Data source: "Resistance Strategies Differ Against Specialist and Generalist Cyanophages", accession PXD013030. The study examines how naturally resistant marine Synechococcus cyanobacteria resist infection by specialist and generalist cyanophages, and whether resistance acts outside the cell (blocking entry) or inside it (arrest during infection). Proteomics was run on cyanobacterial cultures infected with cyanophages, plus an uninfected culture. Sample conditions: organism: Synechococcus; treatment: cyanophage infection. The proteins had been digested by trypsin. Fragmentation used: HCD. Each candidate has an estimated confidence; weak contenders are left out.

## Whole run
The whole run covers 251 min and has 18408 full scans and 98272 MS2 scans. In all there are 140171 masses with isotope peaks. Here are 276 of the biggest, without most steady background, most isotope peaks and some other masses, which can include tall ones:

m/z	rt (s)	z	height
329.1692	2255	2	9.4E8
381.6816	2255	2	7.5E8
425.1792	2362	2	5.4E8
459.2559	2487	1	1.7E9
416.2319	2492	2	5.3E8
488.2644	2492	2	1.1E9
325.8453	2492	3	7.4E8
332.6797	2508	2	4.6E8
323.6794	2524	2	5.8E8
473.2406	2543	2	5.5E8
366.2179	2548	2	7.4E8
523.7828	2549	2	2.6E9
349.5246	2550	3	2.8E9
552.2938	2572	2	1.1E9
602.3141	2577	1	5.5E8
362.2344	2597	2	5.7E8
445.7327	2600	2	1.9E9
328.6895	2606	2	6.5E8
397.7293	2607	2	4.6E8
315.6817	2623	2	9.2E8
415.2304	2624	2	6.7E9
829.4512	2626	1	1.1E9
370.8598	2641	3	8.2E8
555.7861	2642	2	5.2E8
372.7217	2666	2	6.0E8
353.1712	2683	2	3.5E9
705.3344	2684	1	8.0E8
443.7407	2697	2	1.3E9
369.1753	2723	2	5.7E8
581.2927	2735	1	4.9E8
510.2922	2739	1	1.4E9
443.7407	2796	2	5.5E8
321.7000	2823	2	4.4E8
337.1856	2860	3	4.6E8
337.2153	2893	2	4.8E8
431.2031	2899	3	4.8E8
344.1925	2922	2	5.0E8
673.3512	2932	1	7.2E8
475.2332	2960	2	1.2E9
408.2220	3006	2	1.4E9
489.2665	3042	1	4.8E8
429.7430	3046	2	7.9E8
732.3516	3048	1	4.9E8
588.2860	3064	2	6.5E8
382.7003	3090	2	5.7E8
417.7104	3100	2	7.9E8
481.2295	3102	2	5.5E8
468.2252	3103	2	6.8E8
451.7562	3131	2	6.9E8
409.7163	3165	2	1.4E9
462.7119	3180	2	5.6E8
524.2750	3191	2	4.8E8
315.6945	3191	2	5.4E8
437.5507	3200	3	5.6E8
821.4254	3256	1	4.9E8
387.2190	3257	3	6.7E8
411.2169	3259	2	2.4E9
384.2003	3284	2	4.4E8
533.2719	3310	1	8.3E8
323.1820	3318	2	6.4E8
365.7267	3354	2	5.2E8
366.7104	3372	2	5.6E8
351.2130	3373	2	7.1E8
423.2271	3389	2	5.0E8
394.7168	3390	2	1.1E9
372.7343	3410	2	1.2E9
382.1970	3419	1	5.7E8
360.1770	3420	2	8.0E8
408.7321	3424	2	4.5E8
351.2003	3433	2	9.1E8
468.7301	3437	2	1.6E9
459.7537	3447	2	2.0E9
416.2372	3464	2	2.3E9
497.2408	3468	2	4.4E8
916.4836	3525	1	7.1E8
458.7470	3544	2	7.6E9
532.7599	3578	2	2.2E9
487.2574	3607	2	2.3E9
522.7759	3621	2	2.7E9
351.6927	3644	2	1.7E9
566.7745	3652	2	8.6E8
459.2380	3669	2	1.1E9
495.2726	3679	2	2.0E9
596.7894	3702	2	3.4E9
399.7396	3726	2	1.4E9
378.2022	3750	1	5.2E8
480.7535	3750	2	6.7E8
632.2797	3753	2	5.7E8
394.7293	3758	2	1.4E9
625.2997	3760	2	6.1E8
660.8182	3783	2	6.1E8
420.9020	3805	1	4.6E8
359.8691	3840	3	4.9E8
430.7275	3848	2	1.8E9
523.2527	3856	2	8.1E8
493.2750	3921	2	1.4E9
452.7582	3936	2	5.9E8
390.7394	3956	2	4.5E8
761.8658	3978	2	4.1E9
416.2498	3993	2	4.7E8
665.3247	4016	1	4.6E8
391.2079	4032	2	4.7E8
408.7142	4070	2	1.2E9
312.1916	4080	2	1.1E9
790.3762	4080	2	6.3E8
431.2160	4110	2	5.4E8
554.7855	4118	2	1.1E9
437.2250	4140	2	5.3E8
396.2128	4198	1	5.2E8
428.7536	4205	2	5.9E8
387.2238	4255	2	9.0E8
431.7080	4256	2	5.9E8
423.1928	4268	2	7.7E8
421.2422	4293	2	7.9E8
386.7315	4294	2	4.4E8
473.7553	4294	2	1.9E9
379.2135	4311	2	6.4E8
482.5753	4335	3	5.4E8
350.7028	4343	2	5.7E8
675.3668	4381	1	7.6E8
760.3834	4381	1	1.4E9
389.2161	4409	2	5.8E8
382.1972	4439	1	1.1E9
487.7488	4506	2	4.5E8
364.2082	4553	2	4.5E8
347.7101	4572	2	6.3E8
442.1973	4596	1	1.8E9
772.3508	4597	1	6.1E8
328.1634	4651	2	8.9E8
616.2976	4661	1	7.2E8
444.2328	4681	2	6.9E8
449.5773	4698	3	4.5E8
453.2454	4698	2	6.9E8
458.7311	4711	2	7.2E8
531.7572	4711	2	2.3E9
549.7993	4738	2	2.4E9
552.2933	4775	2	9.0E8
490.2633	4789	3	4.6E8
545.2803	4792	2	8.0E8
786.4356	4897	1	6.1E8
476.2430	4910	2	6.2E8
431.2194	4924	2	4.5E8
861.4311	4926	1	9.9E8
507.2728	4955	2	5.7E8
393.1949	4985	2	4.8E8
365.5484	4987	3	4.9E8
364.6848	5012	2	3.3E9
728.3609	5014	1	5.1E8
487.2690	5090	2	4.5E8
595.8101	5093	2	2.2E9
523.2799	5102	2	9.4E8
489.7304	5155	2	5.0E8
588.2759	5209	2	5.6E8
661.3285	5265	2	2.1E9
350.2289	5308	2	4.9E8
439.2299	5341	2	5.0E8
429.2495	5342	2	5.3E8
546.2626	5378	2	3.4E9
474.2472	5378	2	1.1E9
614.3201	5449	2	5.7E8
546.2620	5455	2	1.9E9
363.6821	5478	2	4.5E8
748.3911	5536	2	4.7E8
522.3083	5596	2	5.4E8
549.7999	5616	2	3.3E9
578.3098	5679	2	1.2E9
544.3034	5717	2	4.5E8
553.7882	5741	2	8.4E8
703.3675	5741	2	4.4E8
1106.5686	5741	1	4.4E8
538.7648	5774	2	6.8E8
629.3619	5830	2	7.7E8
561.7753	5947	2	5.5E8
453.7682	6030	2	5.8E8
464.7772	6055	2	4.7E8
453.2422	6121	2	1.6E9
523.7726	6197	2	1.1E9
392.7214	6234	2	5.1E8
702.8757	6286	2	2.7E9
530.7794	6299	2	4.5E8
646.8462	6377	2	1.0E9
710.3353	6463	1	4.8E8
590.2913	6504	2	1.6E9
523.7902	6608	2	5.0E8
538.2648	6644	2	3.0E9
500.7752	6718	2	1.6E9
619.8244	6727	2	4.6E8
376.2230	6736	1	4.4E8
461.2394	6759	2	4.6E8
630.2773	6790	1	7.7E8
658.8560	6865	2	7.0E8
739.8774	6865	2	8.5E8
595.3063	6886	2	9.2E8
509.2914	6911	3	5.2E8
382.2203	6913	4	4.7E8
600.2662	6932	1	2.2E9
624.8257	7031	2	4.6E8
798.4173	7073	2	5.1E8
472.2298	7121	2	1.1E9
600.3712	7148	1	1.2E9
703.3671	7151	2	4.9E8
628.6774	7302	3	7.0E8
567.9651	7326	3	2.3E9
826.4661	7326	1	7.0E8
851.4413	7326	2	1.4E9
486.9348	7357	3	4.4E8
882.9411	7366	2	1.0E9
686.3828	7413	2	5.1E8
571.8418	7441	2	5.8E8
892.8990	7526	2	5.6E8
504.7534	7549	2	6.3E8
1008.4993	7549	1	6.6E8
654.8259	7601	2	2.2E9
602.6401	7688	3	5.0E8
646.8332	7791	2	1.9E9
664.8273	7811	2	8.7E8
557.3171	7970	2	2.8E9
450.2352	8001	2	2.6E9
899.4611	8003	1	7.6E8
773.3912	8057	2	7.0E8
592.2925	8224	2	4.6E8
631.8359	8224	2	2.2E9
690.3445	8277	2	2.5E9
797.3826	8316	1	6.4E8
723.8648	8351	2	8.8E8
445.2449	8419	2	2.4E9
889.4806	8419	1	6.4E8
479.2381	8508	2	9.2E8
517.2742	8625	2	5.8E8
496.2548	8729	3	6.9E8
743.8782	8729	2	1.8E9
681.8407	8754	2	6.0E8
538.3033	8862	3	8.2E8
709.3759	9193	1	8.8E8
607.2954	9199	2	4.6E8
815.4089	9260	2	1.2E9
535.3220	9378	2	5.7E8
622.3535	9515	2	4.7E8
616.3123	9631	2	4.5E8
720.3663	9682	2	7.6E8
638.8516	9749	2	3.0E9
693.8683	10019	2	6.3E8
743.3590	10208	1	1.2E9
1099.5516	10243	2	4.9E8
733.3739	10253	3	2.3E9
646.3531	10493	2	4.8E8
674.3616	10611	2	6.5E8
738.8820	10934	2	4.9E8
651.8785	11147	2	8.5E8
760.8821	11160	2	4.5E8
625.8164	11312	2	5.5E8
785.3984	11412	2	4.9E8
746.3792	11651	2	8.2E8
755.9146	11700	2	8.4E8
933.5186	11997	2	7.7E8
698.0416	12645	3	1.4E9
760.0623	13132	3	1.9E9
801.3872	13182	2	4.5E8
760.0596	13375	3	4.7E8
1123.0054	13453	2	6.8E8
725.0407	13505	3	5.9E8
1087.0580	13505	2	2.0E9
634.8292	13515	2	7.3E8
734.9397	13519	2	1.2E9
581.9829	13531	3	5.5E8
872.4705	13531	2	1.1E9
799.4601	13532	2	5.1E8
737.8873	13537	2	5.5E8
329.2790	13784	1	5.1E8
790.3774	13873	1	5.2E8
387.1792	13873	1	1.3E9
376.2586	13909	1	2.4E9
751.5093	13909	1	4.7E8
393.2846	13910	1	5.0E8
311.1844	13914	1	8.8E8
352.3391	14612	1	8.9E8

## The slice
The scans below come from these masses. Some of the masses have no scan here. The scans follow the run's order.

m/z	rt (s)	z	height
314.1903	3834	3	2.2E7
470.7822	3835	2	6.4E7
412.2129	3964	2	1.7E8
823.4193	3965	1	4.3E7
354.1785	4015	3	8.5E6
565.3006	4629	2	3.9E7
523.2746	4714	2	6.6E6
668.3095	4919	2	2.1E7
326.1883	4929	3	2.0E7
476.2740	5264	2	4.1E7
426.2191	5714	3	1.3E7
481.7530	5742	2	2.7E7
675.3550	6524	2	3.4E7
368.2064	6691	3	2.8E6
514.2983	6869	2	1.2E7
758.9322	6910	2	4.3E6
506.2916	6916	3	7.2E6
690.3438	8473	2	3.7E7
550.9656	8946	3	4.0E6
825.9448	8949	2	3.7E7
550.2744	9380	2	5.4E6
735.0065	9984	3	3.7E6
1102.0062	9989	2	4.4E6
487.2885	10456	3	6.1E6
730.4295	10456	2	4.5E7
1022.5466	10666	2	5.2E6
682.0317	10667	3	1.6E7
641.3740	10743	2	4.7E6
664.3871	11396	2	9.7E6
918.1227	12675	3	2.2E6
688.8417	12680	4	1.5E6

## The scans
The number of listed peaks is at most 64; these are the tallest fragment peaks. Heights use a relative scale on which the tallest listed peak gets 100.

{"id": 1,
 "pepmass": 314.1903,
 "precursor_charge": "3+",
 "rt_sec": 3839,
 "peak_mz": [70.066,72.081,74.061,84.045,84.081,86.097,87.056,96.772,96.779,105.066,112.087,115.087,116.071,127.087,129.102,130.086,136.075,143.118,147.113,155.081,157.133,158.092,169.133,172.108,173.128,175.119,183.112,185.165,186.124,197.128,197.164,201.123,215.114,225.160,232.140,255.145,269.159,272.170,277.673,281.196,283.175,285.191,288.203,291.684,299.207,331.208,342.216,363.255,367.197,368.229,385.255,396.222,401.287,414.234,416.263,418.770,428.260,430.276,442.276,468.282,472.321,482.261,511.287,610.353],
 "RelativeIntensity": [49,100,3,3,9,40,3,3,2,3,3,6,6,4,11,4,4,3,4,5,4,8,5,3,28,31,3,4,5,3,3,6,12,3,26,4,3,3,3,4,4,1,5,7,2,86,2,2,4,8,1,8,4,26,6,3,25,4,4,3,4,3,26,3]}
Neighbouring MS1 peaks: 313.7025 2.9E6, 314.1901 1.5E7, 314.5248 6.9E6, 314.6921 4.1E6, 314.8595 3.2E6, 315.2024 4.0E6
Assignment: GKLDPVVGR 99%
Fragment annotation:
* 70.07 = imm. P
* 72.08 = imm. V
* 84.08 = imm. K-NH3
* 86.10 = imm. L/I
* 112.09 = imm. R-NH3
* 158.09 = y1-NH3
* 169.13 = PV-CO internal
* 175.12 = y1
* 186.12 = b2
* 197.13 = PV internal
* 215.11 = y2-NH3
* 232.14 = y2
* 281.20 = b3-H2O
* 299.21 = b3
* 331.21 = y3
* 396.22 = b4-H2O
* 414.23 = b4
* 430.28 = y4
* 511.29 = b5
* 610.35 = b6

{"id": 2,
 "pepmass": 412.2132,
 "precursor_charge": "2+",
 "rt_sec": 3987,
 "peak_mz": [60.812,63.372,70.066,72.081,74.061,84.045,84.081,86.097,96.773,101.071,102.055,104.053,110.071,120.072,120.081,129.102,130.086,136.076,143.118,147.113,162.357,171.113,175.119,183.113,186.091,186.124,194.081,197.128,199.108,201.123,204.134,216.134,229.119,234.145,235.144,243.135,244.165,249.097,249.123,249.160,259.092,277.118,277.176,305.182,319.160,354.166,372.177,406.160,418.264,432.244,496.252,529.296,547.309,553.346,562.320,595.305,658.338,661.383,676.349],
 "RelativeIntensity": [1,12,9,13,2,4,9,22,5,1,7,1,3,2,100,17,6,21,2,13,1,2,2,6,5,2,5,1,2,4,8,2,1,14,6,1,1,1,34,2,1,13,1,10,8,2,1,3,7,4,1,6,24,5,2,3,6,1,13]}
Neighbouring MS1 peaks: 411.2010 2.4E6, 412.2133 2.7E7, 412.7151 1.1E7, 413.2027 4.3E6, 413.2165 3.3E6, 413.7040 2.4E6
Assignment: FEELTGK 99%
Fragment annotation:
* 74.06 = imm. T
* 84.05 = imm. E-H2O
* 84.08 = imm. K-NH3
* 86.10 = imm. L/I
* 102.06 = imm. E
* 120.08 = imm. F
* 129.10 = y1-H2O
* 130.09 = y1-NH3
* 147.11 = y1
* 186.12 = y2-H2O
* 201.12 = y4-NH3 2+
* 204.13 = y2
* 243.14 = EL internal
* 249.12 = a2
* 259.09 = EE internal
* 277.12 = b2
* 305.18 = y3
* 354.17 = EEL-H2O internal
* 372.18 = EEL internal
* 406.16 = b3
* 418.26 = y4
* 529.30 = y5-H2O
* 547.31 = y5
* 658.34 = y6-H2O
* 676.35 = y6

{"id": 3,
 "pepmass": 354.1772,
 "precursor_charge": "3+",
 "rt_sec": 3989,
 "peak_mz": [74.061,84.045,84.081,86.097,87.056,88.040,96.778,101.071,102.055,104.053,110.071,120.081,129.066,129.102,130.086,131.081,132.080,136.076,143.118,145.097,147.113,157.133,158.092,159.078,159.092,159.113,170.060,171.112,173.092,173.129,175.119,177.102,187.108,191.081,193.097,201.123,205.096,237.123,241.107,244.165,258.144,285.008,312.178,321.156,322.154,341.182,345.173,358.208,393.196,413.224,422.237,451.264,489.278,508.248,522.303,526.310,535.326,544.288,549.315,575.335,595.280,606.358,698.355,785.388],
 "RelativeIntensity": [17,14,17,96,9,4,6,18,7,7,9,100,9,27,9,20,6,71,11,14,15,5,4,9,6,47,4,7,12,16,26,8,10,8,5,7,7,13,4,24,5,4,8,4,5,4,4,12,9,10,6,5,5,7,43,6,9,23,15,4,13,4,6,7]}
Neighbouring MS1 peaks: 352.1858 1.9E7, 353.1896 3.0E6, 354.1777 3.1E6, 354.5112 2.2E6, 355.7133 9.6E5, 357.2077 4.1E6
Assignment: FGASGDLTHR 95%
Fragment annotation:
* 74.06 = imm. T
* 86.10 = imm. L/I
* 88.04 = imm. D
* 110.07 = imm. H
* 120.08 = imm. F
* 158.09 = y1-NH3
* 175.12 = y1
* 177.10 = a2
* 205.10 = b2
* 312.18 = y2
* 393.20 = y7 2+
* 413.22 = y3
* 526.31 = y4
* 698.36 = y6
* 785.39 = y7

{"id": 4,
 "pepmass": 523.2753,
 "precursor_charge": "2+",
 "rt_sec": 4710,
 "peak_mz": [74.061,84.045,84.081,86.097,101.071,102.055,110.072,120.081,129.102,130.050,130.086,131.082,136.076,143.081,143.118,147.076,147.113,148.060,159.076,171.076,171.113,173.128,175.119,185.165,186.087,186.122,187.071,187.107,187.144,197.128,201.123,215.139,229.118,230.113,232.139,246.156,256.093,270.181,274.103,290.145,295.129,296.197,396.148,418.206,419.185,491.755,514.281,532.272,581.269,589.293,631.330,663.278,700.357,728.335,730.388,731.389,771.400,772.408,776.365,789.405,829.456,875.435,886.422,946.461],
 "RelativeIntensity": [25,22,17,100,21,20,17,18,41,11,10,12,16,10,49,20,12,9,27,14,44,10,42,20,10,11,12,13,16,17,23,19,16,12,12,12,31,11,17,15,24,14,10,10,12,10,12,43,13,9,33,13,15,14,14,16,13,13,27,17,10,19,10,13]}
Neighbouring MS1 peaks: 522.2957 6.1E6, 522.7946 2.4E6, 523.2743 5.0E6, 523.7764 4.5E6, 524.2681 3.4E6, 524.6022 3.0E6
Assignment: VAVLEEEEK 99%
Fragment annotation:
* 84.05 = imm. E-H2O
* 84.08 = imm. K-NH3
* 86.10 = imm. L/I
* 102.06 = imm. E
* 129.10 = y1-H2O
* 130.09 = y1-NH3
* 143.12 = a2
* 147.11 = y1
* 171.11 = b2
* 270.18 = b3
* 663.28 = y5
* 776.37 = y6
* 875.44 = y7

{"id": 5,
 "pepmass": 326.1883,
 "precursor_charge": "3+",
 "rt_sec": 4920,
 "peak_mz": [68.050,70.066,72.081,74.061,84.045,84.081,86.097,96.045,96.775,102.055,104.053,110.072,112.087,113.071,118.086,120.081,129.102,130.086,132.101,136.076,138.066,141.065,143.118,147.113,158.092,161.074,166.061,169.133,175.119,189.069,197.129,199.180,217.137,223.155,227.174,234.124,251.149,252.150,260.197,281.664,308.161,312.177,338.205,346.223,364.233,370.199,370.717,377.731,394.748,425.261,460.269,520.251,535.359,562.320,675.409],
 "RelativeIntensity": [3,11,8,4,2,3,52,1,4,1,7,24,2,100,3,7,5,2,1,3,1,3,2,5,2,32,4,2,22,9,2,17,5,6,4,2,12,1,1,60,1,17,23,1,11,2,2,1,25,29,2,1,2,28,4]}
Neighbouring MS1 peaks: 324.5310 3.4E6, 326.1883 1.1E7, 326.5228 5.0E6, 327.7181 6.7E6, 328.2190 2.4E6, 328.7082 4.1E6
Assignment: GMLLHIHR 99%
Fragment annotation:
* 86.10 = imm. L/I
* 104.05 = imm. M
* 110.07 = imm. H
* 112.09 = imm. R-NH3
* 158.09 = y1-NH3
* 161.07 = a2
* 175.12 = y1
* 189.07 = b2
* 199.18 = LL-CO internal
* 223.16 = LH-CO internal
* 227.17 = LL internal
* 251.15 = LH internal
* 281.66 = y4 2+
* 312.18 = y2
* 338.21 = y5 2+
* 364.23 = LLH internal
* 394.75 = y6 2+
* 425.26 = y3
* 460.27 = y7 2+
* 562.32 = y4
* 675.41 = y5

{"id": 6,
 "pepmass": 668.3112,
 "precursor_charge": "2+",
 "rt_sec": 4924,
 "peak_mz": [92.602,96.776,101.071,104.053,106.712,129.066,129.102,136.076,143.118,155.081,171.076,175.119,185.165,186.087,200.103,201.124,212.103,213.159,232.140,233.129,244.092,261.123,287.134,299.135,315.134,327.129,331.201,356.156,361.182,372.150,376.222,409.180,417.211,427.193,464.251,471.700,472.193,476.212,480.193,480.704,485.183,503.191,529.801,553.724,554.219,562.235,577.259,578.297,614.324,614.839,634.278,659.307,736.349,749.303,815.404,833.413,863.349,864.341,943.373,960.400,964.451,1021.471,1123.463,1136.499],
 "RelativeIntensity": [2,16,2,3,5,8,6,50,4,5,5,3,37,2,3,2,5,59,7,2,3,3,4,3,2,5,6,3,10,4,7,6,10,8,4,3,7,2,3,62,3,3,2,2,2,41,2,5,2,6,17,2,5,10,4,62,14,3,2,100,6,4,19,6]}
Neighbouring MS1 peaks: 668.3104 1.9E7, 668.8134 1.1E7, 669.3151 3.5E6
Assignment: VLYPNDGTDEGR 99%
Fragment annotation:
* 136.08 = imm. Y
* 175.12 = y1
* 185.17 = a2
* 212.10 = PN internal
* 213.16 = b2
* 232.14 = y2
* 233.13 = YP-CO internal
* 261.12 = YP internal
* 327.13 = PND internal
* 361.18 = y3
* 376.22 = b3
* 471.70 = y9-H2O 2+
* 472.19 = y9-NH3 2+
* 476.21 = y4
* 480.70 = y9 2+
* 553.72 = y10-NH3 2+
* 562.24 = y10 2+
* 577.26 = y5
* 634.28 = y6
* 659.31 = prec-H2O 2+
* 749.30 = y7
* 863.35 = y8
* 943.37 = y9-NH3
* 960.40 = y9
* 1123.46 = y10

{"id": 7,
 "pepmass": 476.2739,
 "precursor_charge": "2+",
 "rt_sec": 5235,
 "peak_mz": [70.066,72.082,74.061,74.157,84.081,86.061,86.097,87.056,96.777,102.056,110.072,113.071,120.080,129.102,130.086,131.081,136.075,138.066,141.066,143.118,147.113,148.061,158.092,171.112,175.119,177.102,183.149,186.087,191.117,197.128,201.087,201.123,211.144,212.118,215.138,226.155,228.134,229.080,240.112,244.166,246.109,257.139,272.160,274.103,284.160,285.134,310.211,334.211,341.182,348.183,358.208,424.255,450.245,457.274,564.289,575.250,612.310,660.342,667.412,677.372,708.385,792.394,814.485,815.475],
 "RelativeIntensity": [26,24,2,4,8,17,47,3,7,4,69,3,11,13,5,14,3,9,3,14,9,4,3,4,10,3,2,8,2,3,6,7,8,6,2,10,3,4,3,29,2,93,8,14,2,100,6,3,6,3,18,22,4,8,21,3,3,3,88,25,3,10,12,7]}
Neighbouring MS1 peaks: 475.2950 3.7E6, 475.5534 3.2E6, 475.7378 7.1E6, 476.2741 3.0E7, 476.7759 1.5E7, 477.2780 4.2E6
Assignment: HFPLVNPK 99%
Fragment annotation:
* 70.07 = imm. P
* 72.08 = imm. V
* 84.08 = imm. K-NH3
* 86.10 = imm. L/I
* 87.06 = imm. N
* 110.07 = imm. H
* 120.08 = imm. F
* 129.10 = y1-H2O
* 130.09 = y1-NH3
* 147.11 = y1
* 183.15 = PL-CO internal
* 211.14 = PL internal
* 226.16 = y2-H2O
* 244.17 = y2
* 257.14 = a2
* 285.13 = b2
* 310.21 = PLV internal
* 334.21 = y6 2+
* 341.18 = y3-NH3
* 358.21 = y3
* 424.26 = PLVN internal
* 457.27 = y4
* 667.41 = y6
* 708.39 = b6
* 814.49 = y7

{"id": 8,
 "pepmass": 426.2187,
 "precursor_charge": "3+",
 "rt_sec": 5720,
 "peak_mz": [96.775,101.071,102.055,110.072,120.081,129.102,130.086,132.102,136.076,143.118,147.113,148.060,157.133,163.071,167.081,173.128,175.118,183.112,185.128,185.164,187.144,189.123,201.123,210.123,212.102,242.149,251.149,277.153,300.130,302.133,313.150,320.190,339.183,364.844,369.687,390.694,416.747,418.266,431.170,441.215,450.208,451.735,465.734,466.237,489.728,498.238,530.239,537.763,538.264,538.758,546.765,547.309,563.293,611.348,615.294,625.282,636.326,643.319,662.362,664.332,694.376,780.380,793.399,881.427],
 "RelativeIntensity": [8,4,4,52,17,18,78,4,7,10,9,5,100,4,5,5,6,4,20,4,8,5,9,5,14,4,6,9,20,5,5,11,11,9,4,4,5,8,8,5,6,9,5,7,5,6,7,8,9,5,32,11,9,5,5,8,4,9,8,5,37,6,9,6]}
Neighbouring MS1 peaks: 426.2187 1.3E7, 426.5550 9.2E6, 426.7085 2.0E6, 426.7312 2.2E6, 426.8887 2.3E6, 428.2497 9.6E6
Assignment: AIPNTHLVMHGS 99%
Fragment annotation:
* 110.07 = imm. H
* 157.13 = a2
* 163.07 = y2
* 185.13 = b2
* 212.10 = PN internal
* 251.15 = HL internal
* 300.13 = y3
* 313.15 = PNT internal
* 364.84 = y10 3+
* 390.69 = y7 2+
* 431.17 = y4
* 441.22 = y8 2+
* 450.21 = PNTH internal
* 466.24 = NTHL internal
* 489.73 = y9-NH3 2+
* 498.24 = y9 2+
* 530.24 = y5
* 537.76 = y10-H2O 2+
* 538.26 = y10-H2O 2+ isotope
* 546.77 = y10 2+
* 563.29 = PNTHL internal
* 643.32 = y6
* 662.36 = PNTHLV internal
* 780.38 = y7
* 881.43 = y8

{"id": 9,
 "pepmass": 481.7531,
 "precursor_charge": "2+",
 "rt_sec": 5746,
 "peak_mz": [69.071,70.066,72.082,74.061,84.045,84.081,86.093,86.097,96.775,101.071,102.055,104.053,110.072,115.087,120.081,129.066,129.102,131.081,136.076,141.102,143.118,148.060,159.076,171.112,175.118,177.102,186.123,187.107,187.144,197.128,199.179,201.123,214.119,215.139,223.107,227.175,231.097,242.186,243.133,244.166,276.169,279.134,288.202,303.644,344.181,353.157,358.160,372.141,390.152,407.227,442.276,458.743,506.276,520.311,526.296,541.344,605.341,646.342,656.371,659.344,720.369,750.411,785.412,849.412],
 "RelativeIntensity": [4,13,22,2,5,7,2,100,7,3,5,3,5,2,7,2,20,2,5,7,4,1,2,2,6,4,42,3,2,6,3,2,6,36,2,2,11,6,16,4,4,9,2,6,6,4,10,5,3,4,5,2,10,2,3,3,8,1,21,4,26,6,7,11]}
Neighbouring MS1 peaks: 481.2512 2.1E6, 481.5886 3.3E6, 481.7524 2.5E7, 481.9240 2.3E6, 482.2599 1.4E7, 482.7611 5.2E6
Assignment: IEDVAM[Oxidation]LR 99%
Fragment annotation:
* 72.08 = imm. V
* 84.05 = imm. E-H2O
* 86.10 = imm. L/I
* 102.06 = imm. E
* 104.05 = imm. M
* 143.12 = VA-CO internal
* 171.11 = VA internal
* 175.12 = y1
* 215.14 = a2
* 243.13 = b2
* 288.20 = y2
* 358.16 = b3
* 442.28 = y4-CH4SO
* 506.28 = y4
* 541.34 = y5-CH4SO
* 605.34 = y5
* 656.37 = y6-CH4SO
* 720.37 = y6
* 785.41 = y7-CH4SO
* 849.41 = y7

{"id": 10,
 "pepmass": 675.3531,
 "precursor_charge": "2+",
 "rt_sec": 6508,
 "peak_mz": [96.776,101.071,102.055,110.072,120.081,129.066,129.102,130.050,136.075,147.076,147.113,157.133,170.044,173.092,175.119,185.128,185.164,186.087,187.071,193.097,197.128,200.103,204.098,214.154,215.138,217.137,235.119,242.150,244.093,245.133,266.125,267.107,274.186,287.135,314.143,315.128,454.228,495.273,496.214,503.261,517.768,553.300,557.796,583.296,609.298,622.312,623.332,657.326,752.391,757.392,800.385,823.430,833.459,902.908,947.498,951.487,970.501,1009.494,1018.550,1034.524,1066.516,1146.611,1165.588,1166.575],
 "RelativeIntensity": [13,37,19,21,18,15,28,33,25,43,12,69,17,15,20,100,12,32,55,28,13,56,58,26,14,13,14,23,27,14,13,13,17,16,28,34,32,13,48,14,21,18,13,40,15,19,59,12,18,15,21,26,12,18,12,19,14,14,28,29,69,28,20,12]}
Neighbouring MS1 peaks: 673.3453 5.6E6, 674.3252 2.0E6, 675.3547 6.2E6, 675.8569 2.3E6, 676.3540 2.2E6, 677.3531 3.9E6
Assignment: IMIHQPLGGAQGQ 99%
Fragment annotation:
* 101.07 = imm. Q
* 110.07 = imm. H
* 129.07 = y1-H2O
* 130.05 = y1-NH3
* 147.08 = y1
* 186.09 = y2-H2O
* 187.07 = y2-NH3
* 204.10 = y2
* 217.14 = a2
* 245.13 = b2
* 314.14 = y3-H2O
* 315.13 = y3-NH3
* 495.27 = b4
* 553.30 = y11 2+
* 623.33 = b5
* 833.46 = b7
* 947.50 = b9
* 1018.55 = b10
* 1146.61 = b11

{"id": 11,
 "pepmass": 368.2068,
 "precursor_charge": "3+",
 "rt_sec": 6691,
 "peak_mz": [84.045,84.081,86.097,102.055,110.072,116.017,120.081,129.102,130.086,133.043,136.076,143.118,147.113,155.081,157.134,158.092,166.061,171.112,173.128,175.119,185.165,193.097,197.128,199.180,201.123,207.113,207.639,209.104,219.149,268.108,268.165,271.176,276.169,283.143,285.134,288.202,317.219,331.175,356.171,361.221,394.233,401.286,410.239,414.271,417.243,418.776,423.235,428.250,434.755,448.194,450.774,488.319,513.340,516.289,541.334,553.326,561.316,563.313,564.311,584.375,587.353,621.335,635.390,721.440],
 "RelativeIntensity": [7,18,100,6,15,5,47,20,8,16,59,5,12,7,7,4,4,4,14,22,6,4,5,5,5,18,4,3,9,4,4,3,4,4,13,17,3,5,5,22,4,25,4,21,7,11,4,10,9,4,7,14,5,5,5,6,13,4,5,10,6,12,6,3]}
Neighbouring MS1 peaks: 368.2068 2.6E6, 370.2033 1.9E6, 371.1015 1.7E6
Assignment: AYFHAVPGLK 50%; alternatively AYFHAVPGIK 50%
The I/L forms fit the peaks equally well.
Fragment annotation (best match):
* 84.08 = imm. K-NH3
* 86.10 = imm. L/I
* 110.07 = imm. H
* 120.08 = imm. F
* 129.10 = y1-H2O
* 130.09 = y1-NH3
* 136.08 = imm. Y
* 143.12 = AV-CO internal
* 147.11 = y1
* 155.08 = PG internal
* 171.11 = AV internal
* 197.13 = VP internal
* 207.11 = a2
* 207.64 = y4 2+
* 209.10 = HA internal
* 268.17 = AVP internal
* 285.13 = FH internal
* 317.22 = y3
* 356.17 = FHA internal
* 361.22 = y7 2+
* 414.27 = y4
* 434.76 = y8 2+
* 513.34 = y5
* 516.29 = y9 2+
* 584.38 = y6
* 721.44 = y7

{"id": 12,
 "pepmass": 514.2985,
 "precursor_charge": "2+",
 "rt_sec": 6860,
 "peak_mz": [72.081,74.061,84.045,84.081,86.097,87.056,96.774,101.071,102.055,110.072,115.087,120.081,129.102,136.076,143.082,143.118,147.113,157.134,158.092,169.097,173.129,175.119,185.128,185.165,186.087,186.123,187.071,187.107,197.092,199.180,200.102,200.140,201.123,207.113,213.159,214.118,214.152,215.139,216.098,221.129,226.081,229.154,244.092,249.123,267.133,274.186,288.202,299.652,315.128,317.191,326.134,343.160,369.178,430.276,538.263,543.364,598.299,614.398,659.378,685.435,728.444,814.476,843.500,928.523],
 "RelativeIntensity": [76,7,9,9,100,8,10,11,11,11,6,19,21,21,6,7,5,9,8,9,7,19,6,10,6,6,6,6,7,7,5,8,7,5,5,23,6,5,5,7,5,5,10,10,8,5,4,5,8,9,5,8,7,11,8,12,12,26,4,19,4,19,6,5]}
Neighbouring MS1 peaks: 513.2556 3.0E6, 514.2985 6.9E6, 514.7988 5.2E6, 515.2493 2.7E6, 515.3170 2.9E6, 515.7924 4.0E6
Assignment: VNEAALLAAR 99%
Fragment annotation:
* 72.08 = imm. V
* 84.05 = imm. E-H2O
* 86.10 = imm. L/I
* 87.06 = imm. N
* 102.06 = imm. E
* 115.09 = AA-CO internal
* 143.08 = AA internal
* 157.13 = AL-CO internal
* 158.09 = y1-NH3
* 175.12 = y1
* 185.13 = AL internal
* 186.12 = a2
* 197.09 = b2-NH3
* 214.12 = b2
* 216.10 = NE-CO internal
* 226.08 = NE-H2O internal
* 244.09 = NE internal
* 315.13 = NEA internal
* 317.19 = y3
* 326.13 = b3-NH3
* 343.16 = b3
* 430.28 = y4
* 543.36 = y5
* 614.40 = y6
* 685.44 = y7
* 814.48 = y8
* 928.52 = y9

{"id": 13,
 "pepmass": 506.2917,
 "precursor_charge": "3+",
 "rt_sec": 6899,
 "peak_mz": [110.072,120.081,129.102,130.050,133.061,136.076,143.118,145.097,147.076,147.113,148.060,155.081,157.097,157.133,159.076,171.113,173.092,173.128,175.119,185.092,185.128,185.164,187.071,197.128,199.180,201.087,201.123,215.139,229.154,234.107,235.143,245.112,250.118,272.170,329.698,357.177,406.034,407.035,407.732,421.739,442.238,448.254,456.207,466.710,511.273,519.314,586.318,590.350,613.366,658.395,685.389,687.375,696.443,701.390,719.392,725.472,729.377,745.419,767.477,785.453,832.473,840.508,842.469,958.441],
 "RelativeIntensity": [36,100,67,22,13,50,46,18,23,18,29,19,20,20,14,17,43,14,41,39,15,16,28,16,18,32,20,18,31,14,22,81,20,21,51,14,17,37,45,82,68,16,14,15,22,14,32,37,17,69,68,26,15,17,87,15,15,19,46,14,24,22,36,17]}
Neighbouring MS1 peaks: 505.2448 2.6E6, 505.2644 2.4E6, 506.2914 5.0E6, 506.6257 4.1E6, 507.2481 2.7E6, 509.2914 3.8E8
Assignment: TKDLQVIEATATVK 99%
Fragment annotation:
* 129.10 = y1-H2O
* 147.11 = y1
* 173.09 = b3 2+
* 201.12 = y4-NH3 2+
* 229.15 = y2-NH3
* 357.18 = DLQ internal
* 519.31 = y5
* 586.32 = b5
* 590.35 = y6
* 685.39 = b6
* 719.39 = y7
* 832.47 = y8

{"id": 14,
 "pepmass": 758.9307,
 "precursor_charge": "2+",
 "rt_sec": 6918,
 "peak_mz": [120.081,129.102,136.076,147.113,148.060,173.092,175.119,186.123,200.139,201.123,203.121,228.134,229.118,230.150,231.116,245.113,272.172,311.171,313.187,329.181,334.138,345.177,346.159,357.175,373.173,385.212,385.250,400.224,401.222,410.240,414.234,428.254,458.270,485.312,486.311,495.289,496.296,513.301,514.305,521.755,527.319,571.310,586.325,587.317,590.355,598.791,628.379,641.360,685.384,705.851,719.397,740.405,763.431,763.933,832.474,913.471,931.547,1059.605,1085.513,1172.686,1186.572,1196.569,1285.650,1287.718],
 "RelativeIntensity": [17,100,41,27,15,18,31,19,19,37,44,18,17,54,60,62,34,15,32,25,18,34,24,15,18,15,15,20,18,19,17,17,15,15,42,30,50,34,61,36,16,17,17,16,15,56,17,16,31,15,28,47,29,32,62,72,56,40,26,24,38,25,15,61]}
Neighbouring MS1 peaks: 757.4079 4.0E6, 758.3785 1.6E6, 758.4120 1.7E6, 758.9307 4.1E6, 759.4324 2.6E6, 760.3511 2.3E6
The same neutral mass as scan 13, at another charge and at about the same time. Recurring here: scan 13's b5, b6, y1, y6, y7 and y8.
Assignment: TKDLQVIEATATVK 99%
Fragment annotation:
* 129.10 = y1-H2O
* 147.11 = y1
* 230.15 = b2
* 345.18 = b3
* 357.18 = DLQ internal
* 373.17 = EATA internal
* 458.27 = b4
* 586.33 = b5
* 590.36 = y6
* 685.38 = b6
* 719.40 = y7
* 832.47 = y8
* 931.55 = y9
* 1059.61 = y10
* 1172.69 = y11
* 1287.72 = y12

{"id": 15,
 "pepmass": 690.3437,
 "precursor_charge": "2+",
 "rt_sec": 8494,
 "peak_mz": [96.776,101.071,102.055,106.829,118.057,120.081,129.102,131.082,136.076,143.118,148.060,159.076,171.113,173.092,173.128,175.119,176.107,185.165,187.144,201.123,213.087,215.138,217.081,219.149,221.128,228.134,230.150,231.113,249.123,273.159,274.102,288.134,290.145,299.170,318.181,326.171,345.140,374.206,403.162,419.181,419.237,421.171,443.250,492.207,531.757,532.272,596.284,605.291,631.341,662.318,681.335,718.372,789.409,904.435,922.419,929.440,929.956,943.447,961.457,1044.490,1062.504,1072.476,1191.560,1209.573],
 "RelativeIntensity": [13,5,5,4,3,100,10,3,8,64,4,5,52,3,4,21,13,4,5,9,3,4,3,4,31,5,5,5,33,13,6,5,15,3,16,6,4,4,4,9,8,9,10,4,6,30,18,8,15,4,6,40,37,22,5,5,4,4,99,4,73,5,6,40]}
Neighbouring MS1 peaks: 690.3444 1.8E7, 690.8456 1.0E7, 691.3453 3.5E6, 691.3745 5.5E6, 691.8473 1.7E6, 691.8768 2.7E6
Assignment: AVFTGDASILDDR 99%
Fragment annotation:
* 120.08 = imm. F
* 131.08 = TG-CO internal
* 143.12 = a2
* 159.08 = TG internal
* 171.11 = b2
* 173.13 = SI-CO internal
* 175.12 = y1
* 201.12 = SI internal
* 221.13 = FT-CO internal
* 231.11 = FT-H2O internal
* 249.12 = FT internal
* 274.10 = TGD internal
* 290.15 = y2
* 318.18 = b3
* 345.14 = TGDA internal
* 421.17 = FTGD internal
* 531.76 = y10 2+
* 596.28 = y11-H2O 2+
* 605.29 = y11 2+
* 631.34 = y5
* 662.32 = b7
* 681.34 = prec-H2O 2+
* 718.37 = y6
* 789.41 = y7
* 904.44 = y8
* 943.45 = y9-H2O
* 961.46 = y9
* 1044.49 = y10-H2O
* 1062.50 = y10
* 1191.56 = y11-H2O
* 1209.57 = y11

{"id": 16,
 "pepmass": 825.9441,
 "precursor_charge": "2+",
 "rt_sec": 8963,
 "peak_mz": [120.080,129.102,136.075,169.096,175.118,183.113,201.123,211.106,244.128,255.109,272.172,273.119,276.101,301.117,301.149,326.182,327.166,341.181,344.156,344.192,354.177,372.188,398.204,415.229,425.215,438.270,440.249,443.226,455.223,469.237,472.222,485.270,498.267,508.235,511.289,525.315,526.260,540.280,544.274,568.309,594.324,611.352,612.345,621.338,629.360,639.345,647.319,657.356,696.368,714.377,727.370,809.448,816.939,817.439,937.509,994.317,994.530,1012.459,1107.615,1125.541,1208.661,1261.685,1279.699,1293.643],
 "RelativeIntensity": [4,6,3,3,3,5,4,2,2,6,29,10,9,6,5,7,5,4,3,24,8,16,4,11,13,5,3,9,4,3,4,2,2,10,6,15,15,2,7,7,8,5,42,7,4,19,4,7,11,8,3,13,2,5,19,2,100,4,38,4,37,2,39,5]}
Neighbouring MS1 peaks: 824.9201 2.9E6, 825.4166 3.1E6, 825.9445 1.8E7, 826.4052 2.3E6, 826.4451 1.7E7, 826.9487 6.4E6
Assignment: AGSGVATLGLPDSPGVPR 99%
Fragment annotation:
* 175.12 = y1
* 244.13 = SGV internal
* 255.11 = b4-H2O
* 272.17 = y2
* 273.12 = b4
* 301.15 = GSGV internal
* 341.18 = SPGV internal
* 344.19 = a5
* 354.18 = b5-H2O
* 372.19 = b5
* 415.23 = a6
* 425.22 = b6-H2O
* 443.23 = b6
* 525.32 = y5
* 526.26 = b7-H2O
* 544.27 = b7
* 612.35 = y6
* 629.36 = a8
* 639.35 = b8-H2O
* 657.36 = b8
* 696.37 = b9-H2O
* 714.38 = b9
* 727.37 = y7
* 809.45 = b10-H2O
* 816.94 = prec-H2O 2+
* 937.51 = y9
* 994.53 = y10
* 1107.62 = y11
* 1208.66 = y12
* 1261.69 = y13-H2O
* 1279.70 = y13

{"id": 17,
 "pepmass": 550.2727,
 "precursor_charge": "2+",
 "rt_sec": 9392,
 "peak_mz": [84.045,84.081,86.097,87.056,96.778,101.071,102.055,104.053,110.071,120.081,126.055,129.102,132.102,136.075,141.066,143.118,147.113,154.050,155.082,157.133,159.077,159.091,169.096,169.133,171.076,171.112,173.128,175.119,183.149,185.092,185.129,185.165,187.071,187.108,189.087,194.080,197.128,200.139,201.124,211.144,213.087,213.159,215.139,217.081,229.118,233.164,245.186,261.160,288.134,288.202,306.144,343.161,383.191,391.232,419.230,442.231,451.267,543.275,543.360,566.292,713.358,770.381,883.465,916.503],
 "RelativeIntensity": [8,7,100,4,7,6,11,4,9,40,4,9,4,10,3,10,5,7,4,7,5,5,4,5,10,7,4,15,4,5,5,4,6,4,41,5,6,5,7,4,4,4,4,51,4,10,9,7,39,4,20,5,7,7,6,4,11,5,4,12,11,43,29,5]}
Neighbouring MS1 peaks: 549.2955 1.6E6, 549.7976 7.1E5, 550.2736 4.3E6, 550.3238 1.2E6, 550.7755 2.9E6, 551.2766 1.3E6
Assignment: SELGFDYLR 80%; alternatively SEIGFDYLR 15%
The I/L forms fit the peaks equally well.
Fragment annotation (best match):
* 84.05 = imm. E-H2O
* 86.10 = imm. L/I
* 102.06 = imm. E
* 120.08 = imm. F
* 136.08 = imm. Y
* 143.12 = LG-CO internal
* 171.11 = LG internal
* 175.12 = y1
* 189.09 = a2
* 217.08 = b2
* 288.20 = y2
* 451.27 = y3
* 566.29 = y4
* 713.36 = y5
* 770.38 = y6
* 883.47 = y7

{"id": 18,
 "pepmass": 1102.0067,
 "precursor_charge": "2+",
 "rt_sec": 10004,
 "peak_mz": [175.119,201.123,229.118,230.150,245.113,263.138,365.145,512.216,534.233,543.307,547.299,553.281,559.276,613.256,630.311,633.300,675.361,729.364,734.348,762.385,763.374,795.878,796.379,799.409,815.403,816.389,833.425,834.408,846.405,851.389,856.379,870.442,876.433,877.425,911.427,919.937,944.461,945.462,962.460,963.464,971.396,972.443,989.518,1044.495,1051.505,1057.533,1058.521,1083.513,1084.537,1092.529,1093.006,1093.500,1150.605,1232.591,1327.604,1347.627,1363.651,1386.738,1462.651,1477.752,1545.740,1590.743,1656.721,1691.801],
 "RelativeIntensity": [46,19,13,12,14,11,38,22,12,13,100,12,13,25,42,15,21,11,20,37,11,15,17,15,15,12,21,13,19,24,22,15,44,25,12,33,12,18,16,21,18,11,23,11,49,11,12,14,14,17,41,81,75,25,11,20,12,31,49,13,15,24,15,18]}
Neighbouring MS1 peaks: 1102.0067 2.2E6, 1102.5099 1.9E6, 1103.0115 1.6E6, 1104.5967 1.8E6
Assignment: GGLDFTKDDENINSQPFQR + a sodium ion in place of a proton (+21.982 Da) (site open) 90%
Fragment annotation:
* 175.12 = y1
* 230.15 = TK internal
* 365.15 = b4
* 512.22 = b5
* 547.30 = y4
* 613.26 = b6
* 675.36 = y5
* 762.39 = y6
* 795.88 = y13 2+
* 796.38 = y13 2+ isotope
* 846.41 = y14 2+
* 856.38 = b8
* 876.43 = y7
* 911.43 = y15-NH3 2+
* 919.94 = y15 2+
* 971.40 = b9
* 989.52 = y8
* 1093.01 = prec-H2O 2+
* 1093.50 = prec-NH3 2+
* 1232.59 = y10
* 1347.63 = y11
* 1462.65 = y12
* 1590.74 = y13
* 1656.72 = b15
* 1691.80 = y14

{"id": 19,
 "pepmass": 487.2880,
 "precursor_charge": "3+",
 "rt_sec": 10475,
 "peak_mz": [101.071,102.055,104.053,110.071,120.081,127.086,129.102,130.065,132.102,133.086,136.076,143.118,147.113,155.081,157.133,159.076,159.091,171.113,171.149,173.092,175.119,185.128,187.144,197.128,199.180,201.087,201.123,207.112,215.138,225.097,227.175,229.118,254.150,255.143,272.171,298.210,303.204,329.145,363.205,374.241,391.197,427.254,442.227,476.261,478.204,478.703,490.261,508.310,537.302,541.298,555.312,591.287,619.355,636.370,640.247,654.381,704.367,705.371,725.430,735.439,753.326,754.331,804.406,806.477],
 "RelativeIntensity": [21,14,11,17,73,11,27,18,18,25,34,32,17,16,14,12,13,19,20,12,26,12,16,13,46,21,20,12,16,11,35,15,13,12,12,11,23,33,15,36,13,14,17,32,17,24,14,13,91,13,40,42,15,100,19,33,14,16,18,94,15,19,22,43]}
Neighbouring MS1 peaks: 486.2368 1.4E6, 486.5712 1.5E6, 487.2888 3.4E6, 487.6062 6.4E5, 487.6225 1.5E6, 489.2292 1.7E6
Assignment: ILAEQVAVVYAGVK 99%
Fragment annotation:
* 101.07 = imm. Q
* 102.06 = imm. E
* 129.10 = y1-H2O
* 136.08 = imm. Y
* 143.12 = VA-CO internal
* 147.11 = y1
* 157.13 = LA-CO internal
* 171.11 = VA internal
* 173.09 = AE-CO internal
* 185.13 = LA internal
* 199.18 = a2
* 201.09 = AE internal
* 227.18 = b2
* 298.21 = b3
* 303.20 = y3
* 329.15 = AEQ internal
* 374.24 = y4
* 391.20 = VYAG internal
* 427.25 = b4
* 442.23 = LAEQ internal
* 537.30 = y5
* 555.31 = b5
* 636.37 = y6
* 654.38 = b6
* 735.44 = y7
* 806.48 = y8

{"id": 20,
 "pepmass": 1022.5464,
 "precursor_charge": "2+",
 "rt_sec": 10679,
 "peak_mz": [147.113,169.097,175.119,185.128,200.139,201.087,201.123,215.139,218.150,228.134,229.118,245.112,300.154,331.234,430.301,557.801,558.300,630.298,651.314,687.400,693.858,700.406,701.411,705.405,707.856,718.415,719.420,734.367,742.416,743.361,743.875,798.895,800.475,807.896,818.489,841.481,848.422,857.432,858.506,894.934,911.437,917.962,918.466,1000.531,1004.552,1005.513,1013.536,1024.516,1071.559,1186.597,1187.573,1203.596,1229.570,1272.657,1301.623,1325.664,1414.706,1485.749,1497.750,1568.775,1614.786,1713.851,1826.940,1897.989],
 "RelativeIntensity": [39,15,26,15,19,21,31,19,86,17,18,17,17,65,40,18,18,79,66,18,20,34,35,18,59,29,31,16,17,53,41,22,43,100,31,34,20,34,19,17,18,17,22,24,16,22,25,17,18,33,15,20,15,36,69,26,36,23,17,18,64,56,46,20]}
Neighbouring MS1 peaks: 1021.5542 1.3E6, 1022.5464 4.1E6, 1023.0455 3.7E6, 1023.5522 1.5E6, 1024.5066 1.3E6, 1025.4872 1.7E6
Assignment: TLLREEVTEDDIAEVIAK 99%
Fragment annotation:
* 147.11 = y1
* 185.13 = IA internal
* 200.14 = y2-H2O
* 201.09 = AE internal
* 201.12 = y2-NH3
* 215.14 = b2
* 218.15 = y2
* 229.12 = EV internal
* 300.15 = DIA internal
* 331.23 = y3
* 430.30 = y4
* 651.31 = b11 2+
* 707.86 = b12 2+
* 734.37 = b13-H2O 2+
* 742.42 = b6
* 798.90 = b14-H2O 2+
* 807.90 = b14 2+
* 841.48 = b7
* 848.42 = b15-H2O 2+
* 857.43 = b15 2+
* 1013.54 = prec-H2O 2+
* 1071.56 = b9
* 1186.60 = b10
* 1203.60 = y11
* 1301.62 = b11
* 1414.71 = b12
* 1485.75 = b13
* 1614.79 = b14
* 1713.85 = b15
* 1826.94 = b16
* 1897.99 = b17

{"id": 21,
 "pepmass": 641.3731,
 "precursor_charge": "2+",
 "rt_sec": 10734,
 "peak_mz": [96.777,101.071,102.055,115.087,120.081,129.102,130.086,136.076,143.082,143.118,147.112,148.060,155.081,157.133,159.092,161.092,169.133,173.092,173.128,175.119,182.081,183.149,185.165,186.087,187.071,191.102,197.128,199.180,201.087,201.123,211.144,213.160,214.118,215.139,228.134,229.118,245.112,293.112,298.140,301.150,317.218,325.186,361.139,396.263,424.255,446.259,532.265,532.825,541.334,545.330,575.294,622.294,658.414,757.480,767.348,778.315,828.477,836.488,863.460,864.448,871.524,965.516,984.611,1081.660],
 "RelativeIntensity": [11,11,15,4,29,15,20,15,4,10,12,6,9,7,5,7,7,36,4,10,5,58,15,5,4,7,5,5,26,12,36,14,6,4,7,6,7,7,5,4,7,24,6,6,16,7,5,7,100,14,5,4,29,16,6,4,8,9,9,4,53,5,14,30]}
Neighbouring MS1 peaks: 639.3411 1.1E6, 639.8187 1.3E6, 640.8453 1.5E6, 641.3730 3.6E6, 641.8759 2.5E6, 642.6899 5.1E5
Assignment: AEPLNVIVEAVK 99%
Fragment annotation:
* 102.06 = imm. E
* 129.10 = y1-H2O
* 130.09 = y1-NH3
* 147.11 = y1
* 173.09 = a2
* 183.15 = PL-CO internal
* 185.17 = VI-CO internal
* 201.09 = b2
* 201.12 = VE-CO internal
* 211.14 = PL internal
* 213.16 = VI internal
* 214.12 = NV internal
* 228.13 = LN internal
* 229.12 = VE internal
* 298.14 = b3
* 317.22 = y3
* 325.19 = PLN internal
* 424.26 = PLNV internal
* 446.26 = y4
* 532.83 = y10-NH3 2+
* 541.33 = y10 2+
* 545.33 = y5
* 658.41 = y6
* 757.48 = y7
* 836.49 = b8
* 871.52 = y8
* 984.61 = y9
* 1081.66 = y10

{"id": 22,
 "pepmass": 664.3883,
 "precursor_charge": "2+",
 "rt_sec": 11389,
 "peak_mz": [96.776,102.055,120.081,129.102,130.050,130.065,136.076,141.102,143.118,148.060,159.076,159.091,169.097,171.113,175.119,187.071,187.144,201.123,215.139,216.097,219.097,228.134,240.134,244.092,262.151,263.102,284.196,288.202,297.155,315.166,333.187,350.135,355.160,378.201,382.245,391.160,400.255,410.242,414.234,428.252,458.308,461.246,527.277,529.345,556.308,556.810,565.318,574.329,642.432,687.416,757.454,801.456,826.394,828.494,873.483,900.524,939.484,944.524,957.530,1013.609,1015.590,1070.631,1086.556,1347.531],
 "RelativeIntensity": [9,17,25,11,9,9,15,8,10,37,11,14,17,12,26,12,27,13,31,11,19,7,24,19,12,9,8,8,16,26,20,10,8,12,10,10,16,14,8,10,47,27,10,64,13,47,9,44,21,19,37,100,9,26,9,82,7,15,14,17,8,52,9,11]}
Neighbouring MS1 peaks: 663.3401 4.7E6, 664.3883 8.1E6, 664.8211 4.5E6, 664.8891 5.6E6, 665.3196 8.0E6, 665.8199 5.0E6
Assignment: GSIGLVNLLQASR 99%
Fragment annotation:
* 175.12 = y1
* 240.13 = b3-H2O
* 262.15 = y2
* 284.20 = IGL internal
* 297.16 = b4-H2O
* 315.17 = b4
* 333.19 = y3
* 400.26 = a5
* 410.24 = b5-H2O
* 428.25 = b5
* 461.25 = y4
* 574.33 = y5
* 687.42 = y6
* 801.46 = y7
* 900.52 = y8
* 1013.61 = y9
* 1070.63 = y10

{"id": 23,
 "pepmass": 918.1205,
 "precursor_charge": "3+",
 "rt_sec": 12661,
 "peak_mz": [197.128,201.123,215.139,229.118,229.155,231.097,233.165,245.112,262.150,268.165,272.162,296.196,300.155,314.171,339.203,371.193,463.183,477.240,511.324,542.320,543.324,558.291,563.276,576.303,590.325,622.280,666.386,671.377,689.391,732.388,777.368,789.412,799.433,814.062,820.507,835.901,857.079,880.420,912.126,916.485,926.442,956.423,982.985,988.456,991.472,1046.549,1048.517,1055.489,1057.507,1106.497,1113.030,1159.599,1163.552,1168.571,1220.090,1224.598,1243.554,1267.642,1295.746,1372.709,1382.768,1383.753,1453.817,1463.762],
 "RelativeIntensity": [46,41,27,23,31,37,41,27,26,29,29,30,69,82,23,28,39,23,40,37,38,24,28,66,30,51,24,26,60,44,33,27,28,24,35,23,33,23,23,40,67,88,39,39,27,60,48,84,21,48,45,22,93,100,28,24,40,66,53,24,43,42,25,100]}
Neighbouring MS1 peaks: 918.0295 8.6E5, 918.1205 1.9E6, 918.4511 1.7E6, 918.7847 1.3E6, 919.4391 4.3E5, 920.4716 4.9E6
Assignment: LAEITEMIHTASLVHDDVVDEASTR 90%
Fragment annotation:
* 272.16 = ASL internal
* 314.17 = b3
* 563.28 = y5
* 622.28 = y11 2+
* 777.37 = y7
* 880.42 = y24 3+
* 912.13 = prec-H2O 3+
* 926.44 = y17 2+
* 982.99 = y18 2+
* 991.47 = y9
* 1048.52 = y19 2+
* 1106.50 = y10
* 1113.03 = y20 2+
* 1163.55 = y21 2+
* 1220.09 = y22 2+
* 1243.55 = y11

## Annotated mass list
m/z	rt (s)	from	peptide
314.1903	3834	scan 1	GKLDPVVGR
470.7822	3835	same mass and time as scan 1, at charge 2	GKLDPVVGR
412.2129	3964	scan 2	FEELTGK
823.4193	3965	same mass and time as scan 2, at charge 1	FEELTGK
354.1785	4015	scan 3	FGASGDLTHR
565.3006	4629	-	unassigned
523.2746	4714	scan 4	VAVLEEEEK
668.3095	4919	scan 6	VLYPNDGTDEGR
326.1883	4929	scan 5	GMLLHIHR
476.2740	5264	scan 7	HFPLVNPK
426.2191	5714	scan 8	AIPNTHLVMHGS
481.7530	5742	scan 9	IEDVAM[Oxidation]LR
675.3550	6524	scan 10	IMIHQPLGGAQGQ
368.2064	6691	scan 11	AYFHAVPGLK (I or L uncertain)
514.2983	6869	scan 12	VNEAALLAAR
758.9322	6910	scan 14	TKDLQVIEATATVK
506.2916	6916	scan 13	TKDLQVIEATATVK
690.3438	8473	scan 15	AVFTGDASILDDR
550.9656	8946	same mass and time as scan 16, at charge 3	AGSGVATLGLPDSPGVPR
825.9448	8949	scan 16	AGSGVATLGLPDSPGVPR
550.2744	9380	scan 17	SELGFDYLR (I or L uncertain)
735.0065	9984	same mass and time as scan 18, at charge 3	GGLDFTKDDENINSQPFQR with a sodium ion in place of a proton (+21.982 Da); the site is not settled
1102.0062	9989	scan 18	GGLDFTKDDENINSQPFQR with a sodium ion in place of a proton (+21.982 Da); the site is not settled
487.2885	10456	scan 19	ILAEQVAVVYAGVK
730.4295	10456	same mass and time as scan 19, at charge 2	ILAEQVAVVYAGVK
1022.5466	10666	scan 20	TLLREEVTEDDIAEVIAK
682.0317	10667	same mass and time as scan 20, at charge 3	TLLREEVTEDDIAEVIAK
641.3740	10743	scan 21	AEPLNVIVEAVK
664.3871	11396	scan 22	GSIGLVNLLQASR
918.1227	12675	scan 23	LAEITEMIHTASLVHDDVVDEASTR
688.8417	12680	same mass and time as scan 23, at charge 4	LAEITEMIHTASLVHDDVVDEASTR